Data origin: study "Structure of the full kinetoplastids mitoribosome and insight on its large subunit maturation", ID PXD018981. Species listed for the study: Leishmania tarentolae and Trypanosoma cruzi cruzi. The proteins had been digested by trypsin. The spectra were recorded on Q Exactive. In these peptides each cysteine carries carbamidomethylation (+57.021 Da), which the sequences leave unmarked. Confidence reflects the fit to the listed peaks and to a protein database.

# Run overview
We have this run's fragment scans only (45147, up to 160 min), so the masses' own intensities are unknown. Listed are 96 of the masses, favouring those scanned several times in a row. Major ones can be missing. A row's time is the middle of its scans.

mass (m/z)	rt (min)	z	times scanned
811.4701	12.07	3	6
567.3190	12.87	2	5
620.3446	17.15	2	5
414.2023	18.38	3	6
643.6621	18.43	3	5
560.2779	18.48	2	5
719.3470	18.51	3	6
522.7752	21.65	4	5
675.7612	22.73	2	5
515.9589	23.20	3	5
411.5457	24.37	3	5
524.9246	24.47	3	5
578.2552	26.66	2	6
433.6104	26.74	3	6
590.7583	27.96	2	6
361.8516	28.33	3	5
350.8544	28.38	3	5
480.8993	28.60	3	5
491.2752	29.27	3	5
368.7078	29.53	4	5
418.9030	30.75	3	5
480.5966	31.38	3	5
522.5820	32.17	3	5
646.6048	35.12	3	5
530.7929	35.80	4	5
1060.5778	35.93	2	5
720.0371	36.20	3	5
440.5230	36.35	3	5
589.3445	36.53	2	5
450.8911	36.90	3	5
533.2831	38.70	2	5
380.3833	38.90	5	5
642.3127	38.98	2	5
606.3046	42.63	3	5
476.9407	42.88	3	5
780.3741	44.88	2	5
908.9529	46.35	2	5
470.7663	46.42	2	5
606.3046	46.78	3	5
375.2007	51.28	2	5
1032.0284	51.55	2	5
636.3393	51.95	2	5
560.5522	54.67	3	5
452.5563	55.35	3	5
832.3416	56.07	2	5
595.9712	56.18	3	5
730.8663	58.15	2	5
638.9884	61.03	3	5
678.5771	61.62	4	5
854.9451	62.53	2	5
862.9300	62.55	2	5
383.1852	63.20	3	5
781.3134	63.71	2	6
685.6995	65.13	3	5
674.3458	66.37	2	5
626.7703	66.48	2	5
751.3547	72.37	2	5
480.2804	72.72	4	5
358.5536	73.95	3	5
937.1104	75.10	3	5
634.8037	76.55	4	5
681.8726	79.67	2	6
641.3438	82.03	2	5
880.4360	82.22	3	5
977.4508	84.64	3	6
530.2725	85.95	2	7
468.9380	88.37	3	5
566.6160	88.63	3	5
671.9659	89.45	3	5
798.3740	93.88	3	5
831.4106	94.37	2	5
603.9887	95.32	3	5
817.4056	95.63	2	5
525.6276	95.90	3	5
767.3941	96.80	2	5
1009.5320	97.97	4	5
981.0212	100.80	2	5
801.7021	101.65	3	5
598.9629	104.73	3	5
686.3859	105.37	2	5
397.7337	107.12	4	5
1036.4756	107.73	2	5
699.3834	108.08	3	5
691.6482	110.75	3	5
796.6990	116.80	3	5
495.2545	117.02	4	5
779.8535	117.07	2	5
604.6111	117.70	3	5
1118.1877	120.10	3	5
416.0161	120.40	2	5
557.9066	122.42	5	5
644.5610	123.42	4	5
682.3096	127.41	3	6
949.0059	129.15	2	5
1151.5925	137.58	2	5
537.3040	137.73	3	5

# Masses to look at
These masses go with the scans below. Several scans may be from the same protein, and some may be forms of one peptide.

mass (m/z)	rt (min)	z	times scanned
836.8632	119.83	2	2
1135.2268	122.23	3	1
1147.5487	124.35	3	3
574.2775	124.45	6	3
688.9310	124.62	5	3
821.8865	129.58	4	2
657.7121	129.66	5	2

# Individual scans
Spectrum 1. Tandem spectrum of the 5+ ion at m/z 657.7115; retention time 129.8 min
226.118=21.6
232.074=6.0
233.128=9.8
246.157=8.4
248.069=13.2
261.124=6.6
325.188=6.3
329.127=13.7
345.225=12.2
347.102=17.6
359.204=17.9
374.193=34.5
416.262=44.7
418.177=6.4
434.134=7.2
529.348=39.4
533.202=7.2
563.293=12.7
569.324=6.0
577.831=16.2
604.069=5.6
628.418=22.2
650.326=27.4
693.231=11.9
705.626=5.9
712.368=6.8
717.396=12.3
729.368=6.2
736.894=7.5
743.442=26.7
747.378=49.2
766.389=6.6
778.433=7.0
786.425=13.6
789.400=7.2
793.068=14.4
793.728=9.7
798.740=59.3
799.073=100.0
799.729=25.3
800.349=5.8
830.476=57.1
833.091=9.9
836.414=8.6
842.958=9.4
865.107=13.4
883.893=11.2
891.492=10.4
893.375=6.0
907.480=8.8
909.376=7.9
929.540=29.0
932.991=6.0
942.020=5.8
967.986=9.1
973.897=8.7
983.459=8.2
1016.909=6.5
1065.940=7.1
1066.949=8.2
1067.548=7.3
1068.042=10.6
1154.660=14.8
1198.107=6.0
Proposed peptide: VSCADCPTPYAKDLEVASQPQVSDVLAVAR with a calcium ion in place of two protons (+37.947 Da); the site is not settled
Match confidence: 90%
From: Pyruvate dehydrogenase E1 component subunit beta (C3747_20g79, A0A2V2XA32, Trypanosoma cruzi)
Interpreted peaks:
| m/z | ion |
|---|---|
| 226.118 | internal-QP |
| 232.074 | internal-CA |
| 233.128 | internal-PY-CO |
| 246.157 | y2+ |
| 248.069 | internal-SC |
| 261.124 | internal-PY |
| 325.188 | internal-PQV |
| 329.127 | b3-H2O+ |
| 345.225 | y3+ |
| 347.102 | internal-CAD |
| 416.262 | y4+ |
| 418.177 | b4+ |
| 434.134 | internal-SCAD |
| 529.348 | y5+ |
| 533.202 | b5+ |
| 569.324 | y11-NH3++ |
| 577.831 | y11++ |
| 628.418 | y6+ |
| 693.231 | b6+ |
| 743.442 | y7+ |
| 766.389 | y21+++ |
| 798.740 | y22+++ |
| 799.073 | y22+++ isotope |
| 830.476 | y8+ |
| 891.492 | y17++ |
| 929.540 | y9+ |
| 967.986 | y18++ |
| 1065.940 | b19++ |
| 1067.548 | y20++ |
| 1068.042 | y20++ isotope |
| 1154.660 | y11+ |

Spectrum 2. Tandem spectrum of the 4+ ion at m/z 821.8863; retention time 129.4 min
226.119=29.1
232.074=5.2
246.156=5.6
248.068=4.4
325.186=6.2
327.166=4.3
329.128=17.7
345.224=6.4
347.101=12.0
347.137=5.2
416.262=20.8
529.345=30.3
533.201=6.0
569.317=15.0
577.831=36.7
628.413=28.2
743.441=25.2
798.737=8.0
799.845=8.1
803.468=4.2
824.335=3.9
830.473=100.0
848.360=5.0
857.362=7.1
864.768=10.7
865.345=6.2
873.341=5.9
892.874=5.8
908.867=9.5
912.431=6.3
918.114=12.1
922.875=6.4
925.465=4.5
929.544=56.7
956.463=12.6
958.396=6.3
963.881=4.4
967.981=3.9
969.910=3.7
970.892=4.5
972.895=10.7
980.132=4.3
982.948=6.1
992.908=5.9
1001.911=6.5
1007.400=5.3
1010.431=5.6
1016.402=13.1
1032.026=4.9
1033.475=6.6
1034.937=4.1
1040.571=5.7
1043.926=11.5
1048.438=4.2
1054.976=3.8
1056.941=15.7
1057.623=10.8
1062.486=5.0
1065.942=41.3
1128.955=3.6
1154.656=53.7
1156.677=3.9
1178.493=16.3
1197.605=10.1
The same neutral mass as scan 1, in a different charge state and at about the same time. Recurring here: that scan's y6+, y7+, y8+, y9+, y11+, y11++, y18++ and y22+++.
Proposed peptide: VSCADCPTPYAKDLEVASQPQVSDVLAVAR, carrying a calcium ion in place of two protons (+37.947 Da) at an undetermined site
Match confidence: 90%
From: Pyruvate dehydrogenase E1 component subunit beta (C3747_20g79, A0A2V2XA32, Trypanosoma cruzi)
Interpreted peaks:
| m/z | ion |
|---|---|
| 226.119 | internal-QP |
| 232.074 | internal-CA |
| 246.156 | y2+ |
| 248.068 | internal-SC |
| 325.186 | internal-PQV |
| 329.128 | b3-H2O+ |
| 345.224 | y3+ |
| 347.101 | internal-CAD |
| 347.137 | b3+ |
| 416.262 | y4+ |
| 529.345 | y5+ |
| 533.201 | b5+ |
| 569.317 | y11-NH3++ |
| 577.831 | y11++ |
| 628.413 | y6+ |
| 743.441 | y7+ |
| 798.737 | y22+++ |
| 830.473 | y8+ |
| 864.768 | y24+++ |
| 873.341 | b15++ |
| 918.114 | y25+++ |
| 922.875 | b16++ |
| 929.544 | y9+ |
| 956.463 | y26+++ |
| 958.396 | b17++ |
| 967.981 | y18++ |
| 980.132 | y27+++ |
| 992.908 | b18-H2O++ |
| 1001.911 | b18++ |
| 1032.026 | y19++ |
| 1033.475 | y28+++ |
| 1040.571 | y10-NH3+ |
| 1056.941 | b19-H2O++ |
| 1062.486 | y29+++ |
| 1065.942 | b19++ |
| 1154.656 | y11+ |
| 1178.493 | b21++ |
| 1197.605 | y22++ |

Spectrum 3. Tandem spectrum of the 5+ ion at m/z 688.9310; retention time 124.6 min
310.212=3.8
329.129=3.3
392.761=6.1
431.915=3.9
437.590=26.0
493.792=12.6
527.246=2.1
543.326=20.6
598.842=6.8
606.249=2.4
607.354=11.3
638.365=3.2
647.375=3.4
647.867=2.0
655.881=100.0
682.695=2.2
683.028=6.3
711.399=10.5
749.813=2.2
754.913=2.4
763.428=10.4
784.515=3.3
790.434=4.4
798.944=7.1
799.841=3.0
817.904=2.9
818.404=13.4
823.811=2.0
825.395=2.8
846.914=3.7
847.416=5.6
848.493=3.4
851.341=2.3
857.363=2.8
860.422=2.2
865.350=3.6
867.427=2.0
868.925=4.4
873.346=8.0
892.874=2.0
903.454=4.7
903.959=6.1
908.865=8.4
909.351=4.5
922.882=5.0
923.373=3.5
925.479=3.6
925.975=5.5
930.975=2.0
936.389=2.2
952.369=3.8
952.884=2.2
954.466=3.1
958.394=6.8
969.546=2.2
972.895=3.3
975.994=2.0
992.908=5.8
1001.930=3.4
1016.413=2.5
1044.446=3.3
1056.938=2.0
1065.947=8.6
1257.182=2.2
Proposed peptide: VSCADCPTPYAKDLEVASQPQVSDVLAVARR plus a calcium ion in place of two protons (+37.947 Da), site not determined
Match confidence: 40%
From: Pyruvate dehydrogenase E1 component subunit beta (C3747_20g79, A0A2V2XA32, Trypanosoma cruzi), if the peptide is right
Interpreted peaks:
| m/z | ion |
|---|---|
| 329.129 | b3-H2O+ |
| 392.761 | y7++ |
| 437.590 | y12+++ |
| 493.792 | y9++ |
| 527.246 | internal-PQVSD |
| 543.326 | y10++ |
| 598.842 | y11-NH3++ |
| 607.354 | y11++ |
| 647.375 | y12-NH3++ |
| 655.881 | y12++ |
| 711.399 | y13-NH3++ |
| 754.913 | y14-NH3++ |
| 763.428 | y14++ |
| 784.515 | y7+ |
| 790.434 | y15-NH3++ |
| 798.944 | y15++ |
| 873.346 | b15++ |
| 922.882 | b16++ |
| 958.394 | b17++ |
| 969.546 | y18++ |
| 992.908 | b18-H2O++ |
| 1056.938 | b19-H2O++ |
| 1065.947 | b19++ |

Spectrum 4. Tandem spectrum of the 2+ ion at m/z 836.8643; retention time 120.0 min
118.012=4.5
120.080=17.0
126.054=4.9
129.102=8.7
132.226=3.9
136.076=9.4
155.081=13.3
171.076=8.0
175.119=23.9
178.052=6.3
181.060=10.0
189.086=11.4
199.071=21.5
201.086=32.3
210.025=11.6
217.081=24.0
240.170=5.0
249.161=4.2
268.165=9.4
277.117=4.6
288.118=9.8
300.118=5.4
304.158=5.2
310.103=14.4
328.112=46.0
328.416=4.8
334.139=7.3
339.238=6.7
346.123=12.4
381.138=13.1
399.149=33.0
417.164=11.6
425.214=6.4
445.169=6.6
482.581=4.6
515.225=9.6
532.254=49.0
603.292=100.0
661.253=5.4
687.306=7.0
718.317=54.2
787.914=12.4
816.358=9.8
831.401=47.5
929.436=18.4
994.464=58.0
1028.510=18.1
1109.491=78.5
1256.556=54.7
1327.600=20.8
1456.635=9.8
Proposed peptide: ESEAFDYLDAPMER
Match confidence: 99%
From: Pyruvate dehydrogenase E1 component subunit beta (C3747_20g79, A0A2V2XA32, Trypanosoma cruzi)
Interpreted peaks:
| m/z | ion |
|---|---|
| 120.080 | F immonium |
| 136.076 | Y immonium |
| 175.119 | y1+ |
| 189.086 | a2+ |
| 199.071 | b2-H2O+ |
| 201.086 | internal-EA |
| 217.081 | b2+ |
| 288.118 | internal-SEA |
| 304.158 | y2+ |
| 328.112 | b3-H2O+ |
| 334.139 | internal-AFD |
| 346.123 | b3+ |
| 399.149 | b4-H2O+ |
| 417.164 | b4+ |
| 515.225 | y4-NH3+ |
| 532.254 | y4+ |
| 603.292 | y5+ |
| 661.253 | b6-H2O+ |
| 718.317 | y6+ |
| 831.401 | y7+ |
| 994.464 | y8+ |
| 1109.491 | y9+ |
| 1256.556 | y10+ |
| 1327.600 | y11+ |
| 1456.635 | y12+ |

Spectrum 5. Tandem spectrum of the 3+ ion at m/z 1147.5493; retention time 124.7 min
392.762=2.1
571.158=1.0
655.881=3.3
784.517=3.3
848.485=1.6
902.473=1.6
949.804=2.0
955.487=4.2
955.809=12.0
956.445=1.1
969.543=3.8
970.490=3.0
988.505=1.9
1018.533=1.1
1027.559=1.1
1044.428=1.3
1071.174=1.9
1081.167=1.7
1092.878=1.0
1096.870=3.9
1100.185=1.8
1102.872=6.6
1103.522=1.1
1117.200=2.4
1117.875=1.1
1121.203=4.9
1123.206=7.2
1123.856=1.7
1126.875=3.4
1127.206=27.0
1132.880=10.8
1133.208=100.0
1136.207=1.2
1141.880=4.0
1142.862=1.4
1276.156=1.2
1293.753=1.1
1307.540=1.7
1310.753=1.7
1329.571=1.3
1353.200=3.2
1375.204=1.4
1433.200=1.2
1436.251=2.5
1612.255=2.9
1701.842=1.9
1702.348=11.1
Proposed peptide: VSCADCPTPYAKDLEVASQPQVSDVLAVARR with a potassium ion in place of a proton (+37.956 Da) (unlocalised)
Match confidence: 40%
From: Pyruvate dehydrogenase E1 component subunit beta (C3747_20g79, A0A2V2XA32, Trypanosoma cruzi), if the peptide is right
Interpreted peaks:
| m/z | ion |
|---|---|
| 392.762 | y7++ |
| 655.881 | y12++ |
| 784.517 | y7+ |
| 848.485 | y16++ |
| 969.543 | y18++ |
| 1141.880 | p-NH3+++ |
| 1310.753 | y12+ |

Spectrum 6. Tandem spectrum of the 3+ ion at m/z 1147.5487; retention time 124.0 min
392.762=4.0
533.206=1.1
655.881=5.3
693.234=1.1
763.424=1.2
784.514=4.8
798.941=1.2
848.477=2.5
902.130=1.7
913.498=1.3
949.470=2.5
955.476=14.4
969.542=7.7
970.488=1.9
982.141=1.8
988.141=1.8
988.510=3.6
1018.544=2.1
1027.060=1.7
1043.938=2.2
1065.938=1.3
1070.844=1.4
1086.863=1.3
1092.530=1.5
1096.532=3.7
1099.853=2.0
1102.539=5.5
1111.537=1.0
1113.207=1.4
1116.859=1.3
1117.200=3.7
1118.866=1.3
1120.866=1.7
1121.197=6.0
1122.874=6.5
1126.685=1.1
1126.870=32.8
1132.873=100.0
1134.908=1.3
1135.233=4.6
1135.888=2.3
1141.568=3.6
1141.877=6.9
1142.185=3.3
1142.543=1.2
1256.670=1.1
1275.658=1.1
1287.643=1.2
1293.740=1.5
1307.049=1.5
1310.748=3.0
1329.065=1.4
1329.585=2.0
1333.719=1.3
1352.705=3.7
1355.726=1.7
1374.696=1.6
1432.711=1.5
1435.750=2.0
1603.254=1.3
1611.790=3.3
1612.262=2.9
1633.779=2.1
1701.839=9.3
Proposed peptide: VSCADCPTPYAKDLEVASQPQVSDVLAVARR and a potassium ion in place of a proton (+37.956 Da), position not fixed by the fragments
Match confidence: 40%
From: Pyruvate dehydrogenase E1 component subunit beta (C3747_20g79, A0A2V2XA32, Trypanosoma cruzi), if the peptide is right
Interpreted peaks:
| m/z | ion |
|---|---|
| 392.762 | y7++ |
| 655.881 | y12++ |
| 763.424 | y14++ |
| 784.514 | y7+ |
| 798.941 | y15++ |
| 848.477 | y16++ |
| 969.542 | y18++ |
| 1018.544 | y19-NH3++ |
| 1027.060 | y19++ |
| 1065.938 | b19++ |
| 1141.877 | p-NH3+++ |
| 1256.670 | y23++ |
| 1293.740 | y12-NH3+ |
| 1310.748 | y12+ |
| 1329.065 | b24++ |
| 1355.726 | y25++ |
| 1435.750 | y26++ |
| 1633.779 | b30++ |

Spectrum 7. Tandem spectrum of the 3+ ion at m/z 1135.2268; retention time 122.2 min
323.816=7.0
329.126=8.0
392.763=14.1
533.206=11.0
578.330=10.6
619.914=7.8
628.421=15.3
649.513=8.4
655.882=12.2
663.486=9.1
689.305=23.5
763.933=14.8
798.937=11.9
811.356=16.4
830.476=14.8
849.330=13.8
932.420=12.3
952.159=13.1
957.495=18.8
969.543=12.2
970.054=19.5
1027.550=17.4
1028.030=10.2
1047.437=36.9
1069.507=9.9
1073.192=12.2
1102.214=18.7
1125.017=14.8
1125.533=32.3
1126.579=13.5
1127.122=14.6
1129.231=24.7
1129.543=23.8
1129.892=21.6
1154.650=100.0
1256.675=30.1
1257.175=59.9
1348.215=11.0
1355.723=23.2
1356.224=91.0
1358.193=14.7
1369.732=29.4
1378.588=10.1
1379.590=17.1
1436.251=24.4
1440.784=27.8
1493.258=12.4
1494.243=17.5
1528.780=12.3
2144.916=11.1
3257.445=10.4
Compared with scan 1, this peptide measures about 119.14 Da heavier. Shared peaks include that scan's b5+. Shifted by that mass, divided by the ion's charge: scan 1's y18++ to 1027.550 (y19++ here), y20++ to 1127.122 (y21++ here).
Proposed peptide: VSCADCPTPYAKDLEVASQ[Deamidated]PQVSDVLAVARR
Match confidence: 70%
From: Pyruvate dehydrogenase E1 component subunit beta (C3747_20g79, A0A2V2XA32, Trypanosoma cruzi), if the peptide is right
Interpreted peaks:
| m/z | ion |
|---|---|
| 329.126 | b3-H2O+ |
| 392.763 | y7++ |
| 533.206 | b5+ |
| 655.882 | y12++ |
| 763.933 | y14++ |
| 969.543 | y9-NH3+ |
| 1027.550 | y19++ |
| 1073.192 | y29+++ |
| 1102.214 | y30+++ |
| 1127.122 | y21++ |
| 1129.231 | p-H2O+++ |
| 1129.543 | p-NH3+++ |
| 1257.175 | y23++ |
| 1356.224 | y25++ |
| 1436.251 | y26++ |

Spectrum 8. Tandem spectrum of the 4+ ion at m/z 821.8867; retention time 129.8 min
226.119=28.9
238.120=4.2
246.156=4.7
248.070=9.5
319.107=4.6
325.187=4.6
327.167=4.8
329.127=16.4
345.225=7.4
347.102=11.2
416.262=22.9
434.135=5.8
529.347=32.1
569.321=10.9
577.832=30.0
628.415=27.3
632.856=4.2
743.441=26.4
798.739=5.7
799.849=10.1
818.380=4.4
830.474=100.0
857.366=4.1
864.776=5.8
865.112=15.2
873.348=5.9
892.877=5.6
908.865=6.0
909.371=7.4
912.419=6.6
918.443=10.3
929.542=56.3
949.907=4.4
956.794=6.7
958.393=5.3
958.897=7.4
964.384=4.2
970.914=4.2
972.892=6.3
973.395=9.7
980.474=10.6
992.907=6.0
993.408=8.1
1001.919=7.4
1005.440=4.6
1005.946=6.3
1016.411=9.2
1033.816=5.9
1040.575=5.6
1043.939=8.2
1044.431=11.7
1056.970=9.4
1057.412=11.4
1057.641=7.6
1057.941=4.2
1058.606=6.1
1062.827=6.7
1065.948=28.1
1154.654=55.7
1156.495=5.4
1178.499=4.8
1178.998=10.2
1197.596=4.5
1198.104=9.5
Proposed peptide: VSCADCPTPYAKDLEVASQPQVSDVLAVAR with a calcium ion in place of two protons (+37.947 Da); the site is not settled
Match confidence: 40%
From: Pyruvate dehydrogenase E1 component subunit beta (C3747_20g79, A0A2V2XA32, Trypanosoma cruzi), if the peptide is right
Interpreted peaks:
| m/z | ion |
|---|---|
| 226.119 | internal-QP |
| 246.156 | y2+ |
| 248.070 | internal-SC |
| 319.107 | internal-SCA |
| 325.187 | internal-PQV |
| 329.127 | b3-H2O+ |
| 345.225 | y3+ |
| 347.102 | internal-CAD |
| 416.262 | y4+ |
| 434.135 | internal-SCAD |
| 529.347 | y5+ |
| 569.321 | y11-NH3++ |
| 577.832 | y11++ |
| 628.415 | y6+ |
| 632.856 | y12-H2O++ |
| 743.441 | y7+ |
| 798.739 | y22+++ |
| 830.474 | y8+ |
| 864.776 | y24+++ |
| 865.112 | y24+++ isotope |
| 873.348 | b15++ |
| 929.542 | y9+ |
| 958.393 | b17++ |
| 958.897 | b17++ isotope |
| 992.907 | b18-H2O++ |
| 993.408 | b18-NH3++ |
| 1001.919 | b18++ |
| 1040.575 | y10-NH3+ |
| 1065.948 | b19++ |
| 1154.654 | y11+ |
| 1178.499 | b21++ |
| 1178.998 | b21++ isotope |
| 1197.596 | y22++ |
| 1198.104 | y22++ isotope |

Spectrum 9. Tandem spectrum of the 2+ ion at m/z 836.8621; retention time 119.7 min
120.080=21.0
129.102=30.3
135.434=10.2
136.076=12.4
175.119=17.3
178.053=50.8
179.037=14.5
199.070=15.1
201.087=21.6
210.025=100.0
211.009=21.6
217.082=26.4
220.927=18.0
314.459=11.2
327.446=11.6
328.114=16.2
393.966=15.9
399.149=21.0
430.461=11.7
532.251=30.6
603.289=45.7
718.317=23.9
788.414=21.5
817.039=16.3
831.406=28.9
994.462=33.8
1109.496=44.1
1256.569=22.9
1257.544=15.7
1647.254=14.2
The same precursor as scan 4 and at about the same time. The peaks in common include that scan's y1+, y4+, y5+, y6+, y7+, y8+, y9+ and y10+.
Proposed peptide: ESEAFDYLDAPMER
Match confidence: 99%
From: Pyruvate dehydrogenase E1 component subunit beta (C3747_20g79, A0A2V2XA32, Trypanosoma cruzi)
Interpreted peaks:
| m/z | ion |
|---|---|
| 120.080 | F immonium |
| 136.076 | Y immonium |
| 175.119 | y1+ |
| 199.070 | b2-H2O+ |
| 201.087 | internal-EA |
| 217.082 | b2+ |
| 328.114 | b3-H2O+ |
| 399.149 | b4-H2O+ |
| 532.251 | y4+ |
| 603.289 | y5+ |
| 718.317 | y6+ |
| 831.406 | y7+ |
| 994.462 | y8+ |
| 1109.496 | y9+ |
| 1256.569 | y10+ |

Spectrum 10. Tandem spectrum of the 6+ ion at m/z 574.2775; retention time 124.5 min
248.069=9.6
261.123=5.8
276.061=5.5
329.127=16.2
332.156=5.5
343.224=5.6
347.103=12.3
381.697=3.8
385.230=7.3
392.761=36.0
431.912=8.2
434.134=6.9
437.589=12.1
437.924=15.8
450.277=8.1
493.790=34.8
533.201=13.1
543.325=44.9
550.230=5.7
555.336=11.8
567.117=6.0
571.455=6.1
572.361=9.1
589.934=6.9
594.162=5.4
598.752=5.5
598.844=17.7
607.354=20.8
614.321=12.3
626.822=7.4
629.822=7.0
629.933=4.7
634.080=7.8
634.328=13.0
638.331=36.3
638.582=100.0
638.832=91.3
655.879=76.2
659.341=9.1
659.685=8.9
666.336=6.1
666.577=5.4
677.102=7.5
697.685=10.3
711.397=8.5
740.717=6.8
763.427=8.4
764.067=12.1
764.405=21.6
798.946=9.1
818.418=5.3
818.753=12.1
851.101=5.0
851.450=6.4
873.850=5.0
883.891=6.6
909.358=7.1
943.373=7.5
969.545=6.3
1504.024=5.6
Against scan 1, the neutral mass is about 156.10 Da heavier. Recurring here: scan 1's b5+. Moved by the same mass, divided by the ion's charge: that scan's y4+ to 572.361 (y5+ here), y11++ to 655.879 (y12++ here), y17++ to 969.545 (y18++ here), y21+++ to 818.418 (y22+++ here).
Proposed peptide: VSCADCPTPYAKDLEVASQPQVSDVLAVARR plus a calcium ion in place of two protons (+37.947 Da), site not determined
Match confidence: 90%
From: Pyruvate dehydrogenase E1 component subunit beta (C3747_20g79, A0A2V2XA32, Trypanosoma cruzi)
Interpreted peaks:
| m/z | ion |
|---|---|
| 248.069 | internal-SC |
| 261.123 | internal-PY |
| 329.127 | b3-H2O+ |
| 343.224 | y6++ |
| 347.103 | internal-CAD |
| 385.230 | y3-NH3+ |
| 392.761 | y7++ |
| 434.134 | internal-SCAD |
| 437.589 | y12+++ |
| 437.924 | y12+++ isotope |
| 450.277 | y8++ |
| 493.790 | y9++ |
| 533.201 | b5+ |
| 543.325 | y10++ |
| 555.336 | y5-NH3+ |
| 572.361 | y5+ |
| 598.844 | y11-NH3++ |
| 607.354 | y11++ |
| 655.879 | y12++ |
| 697.685 | y19+++ |
| 711.397 | y13-NH3++ |
| 763.427 | y14++ |
| 764.067 | y21+++ |
| 764.405 | y21+++ isotope |
| 798.946 | y15++ |
| 818.418 | y22+++ |
| 818.753 | y22+++ isotope |
| 969.545 | y18++ |

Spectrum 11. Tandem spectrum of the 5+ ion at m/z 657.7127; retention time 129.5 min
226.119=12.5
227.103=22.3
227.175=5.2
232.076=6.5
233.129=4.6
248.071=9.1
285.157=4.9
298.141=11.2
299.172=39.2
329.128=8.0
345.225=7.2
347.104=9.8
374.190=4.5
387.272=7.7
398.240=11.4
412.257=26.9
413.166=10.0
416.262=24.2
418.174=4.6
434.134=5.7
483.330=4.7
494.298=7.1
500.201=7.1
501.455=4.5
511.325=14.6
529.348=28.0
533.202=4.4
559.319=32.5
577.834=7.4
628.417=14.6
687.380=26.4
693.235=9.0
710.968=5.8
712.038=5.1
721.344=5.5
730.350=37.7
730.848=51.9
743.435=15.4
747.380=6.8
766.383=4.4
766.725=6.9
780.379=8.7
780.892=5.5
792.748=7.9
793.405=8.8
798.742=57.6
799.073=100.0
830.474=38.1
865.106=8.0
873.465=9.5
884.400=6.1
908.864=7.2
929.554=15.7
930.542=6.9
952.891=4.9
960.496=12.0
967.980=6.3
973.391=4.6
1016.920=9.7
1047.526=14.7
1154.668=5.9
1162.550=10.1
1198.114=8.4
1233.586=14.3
The same precursor as scan 1 and at about the same time. A modification may sit on another residue here, which would move the fragments between the two sites. Recurring here: that scan's y7+, y8+, y9+, y11+, y11++, y18++, y21+++ and y22+++.
Proposed peptide: VSCADCPTPYAKDLEVASQPQVSDVLAVAR + a potassium ion in place of a proton (+37.956 Da) (site open)
Match confidence: 90%
From: Pyruvate dehydrogenase E1 component subunit beta (C3747_20g79, A0A2V2XA32, Trypanosoma cruzi)
Interpreted peaks:
| m/z | ion |
|---|---|
| 329.128 | b3-H2O+ |
| 345.225 | y3+ |
| 347.104 | internal-CAD |
| 416.262 | y4+ |
| 418.174 | b4+ |
| 434.134 | internal-SCAD |
| 529.348 | y5+ |
| 533.202 | b5+ |
| 577.834 | y11++ |
| 628.417 | y6+ |
| 693.235 | b6+ |
| 712.038 | y20+++ |
| 743.435 | y7+ |
| 766.383 | y21+++ |
| 766.725 | y21+++ isotope |
| 798.742 | y22+++ |
| 799.073 | y22+++ isotope |
| 830.474 | y8+ |
| 929.554 | y9+ |
| 967.980 | y18++ |
| 1154.668 | y11+ |

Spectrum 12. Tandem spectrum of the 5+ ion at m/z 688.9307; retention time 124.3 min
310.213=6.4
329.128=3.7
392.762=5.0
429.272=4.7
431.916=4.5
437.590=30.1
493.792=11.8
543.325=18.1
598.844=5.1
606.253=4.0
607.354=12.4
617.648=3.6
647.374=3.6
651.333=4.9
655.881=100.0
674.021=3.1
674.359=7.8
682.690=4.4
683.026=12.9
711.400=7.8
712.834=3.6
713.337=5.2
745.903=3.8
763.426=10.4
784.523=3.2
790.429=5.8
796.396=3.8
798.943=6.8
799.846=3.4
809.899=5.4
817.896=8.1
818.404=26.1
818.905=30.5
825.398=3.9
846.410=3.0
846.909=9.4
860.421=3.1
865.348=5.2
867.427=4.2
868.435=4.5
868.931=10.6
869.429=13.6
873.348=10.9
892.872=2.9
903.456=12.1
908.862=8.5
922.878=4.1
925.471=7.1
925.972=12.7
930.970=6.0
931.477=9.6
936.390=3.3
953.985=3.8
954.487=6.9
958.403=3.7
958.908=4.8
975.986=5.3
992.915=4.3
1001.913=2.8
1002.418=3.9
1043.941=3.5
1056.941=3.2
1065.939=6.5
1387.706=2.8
Proposed peptide: VSCADCPTPYAKDLEVASQPQVSDVLAVARR and a calcium ion in place of two protons (+37.947 Da), position not fixed by the fragments
Match confidence: 40%
From: Pyruvate dehydrogenase E1 component subunit beta (C3747_20g79, A0A2V2XA32, Trypanosoma cruzi), if the peptide is right
Interpreted peaks:
| m/z | ion |
|---|---|
| 329.128 | b3-H2O+ |
| 392.762 | y7++ |
| 437.590 | y12+++ |
| 493.792 | y9++ |
| 543.325 | y10++ |
| 598.844 | y11-NH3++ |
| 607.354 | y11++ |
| 647.374 | y12-NH3++ |
| 655.881 | y12++ |
| 711.400 | y13-NH3++ |
| 763.426 | y14++ |
| 784.523 | y7+ |
| 790.429 | y15-NH3++ |
| 798.943 | y15++ |
| 873.348 | b15++ |
| 922.878 | b16++ |
| 958.403 | b17++ |
| 958.908 | b17++ isotope |
| 992.915 | b18-H2O++ |
| 1001.913 | b18++ |
| 1002.418 | b18++ isotope |
| 1056.941 | b19-H2O++ |
| 1065.939 | b19++ |

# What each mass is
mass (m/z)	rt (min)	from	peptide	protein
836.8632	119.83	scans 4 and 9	ESEAFDYLDAPMER	Pyruvate dehydrogenase E1 component subunit beta (A0A2V2XA32)
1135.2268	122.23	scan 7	VSCADCPTPYAKDLEVASQ[Deamidated]PQVSDVLAVARR (uncertain)	Pyruvate dehydrogenase E1 component subunit beta (A0A2V2XA32), if the peptide is right
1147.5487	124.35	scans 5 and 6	VSCADCPTPYAKDLEVASQPQVSDVLAVARR and a potassium ion in place of a proton (+37.956 Da), position not fixed by the fragments (only a guess)	Pyruvate dehydrogenase E1 component subunit beta (A0A2V2XA32), if the peptide is right
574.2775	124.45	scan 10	VSCADCPTPYAKDLEVASQPQVSDVLAVARR + a calcium ion in place of two protons (+37.947 Da) (site open)	Pyruvate dehydrogenase E1 component subunit beta (A0A2V2XA32)
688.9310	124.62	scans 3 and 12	VSCADCPTPYAKDLEVASQPQVSDVLAVARR, carrying a calcium ion in place of two protons (+37.947 Da) at an undetermined site (only a guess)	Pyruvate dehydrogenase E1 component subunit beta (A0A2V2XA32), if the peptide is right
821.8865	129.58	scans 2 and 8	VSCADCPTPYAKDLEVASQPQVSDVLAVAR, carrying a calcium ion in place of two protons (+37.947 Da) at an undetermined site	Pyruvate dehydrogenase E1 component subunit beta (A0A2V2XA32)
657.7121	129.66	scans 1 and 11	VSCADCPTPYAKDLEVASQPQVSDVLAVAR plus a calcium ion in place of two protons (+37.947 Da), site not determined	Pyruvate dehydrogenase E1 component subunit beta (A0A2V2XA32)

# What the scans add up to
- Scans 1, 2, 4, 9, 10 and 11: 3 peptides of Pyruvate dehydrogenase E1 component subunit beta (C3747_20g79, A0A2V2XA32, Trypanosoma cruzi). These scans cover residues 300-344 of its 347 residues. Scans 3, 5, 6, 7, 8 and 12 may belong here too.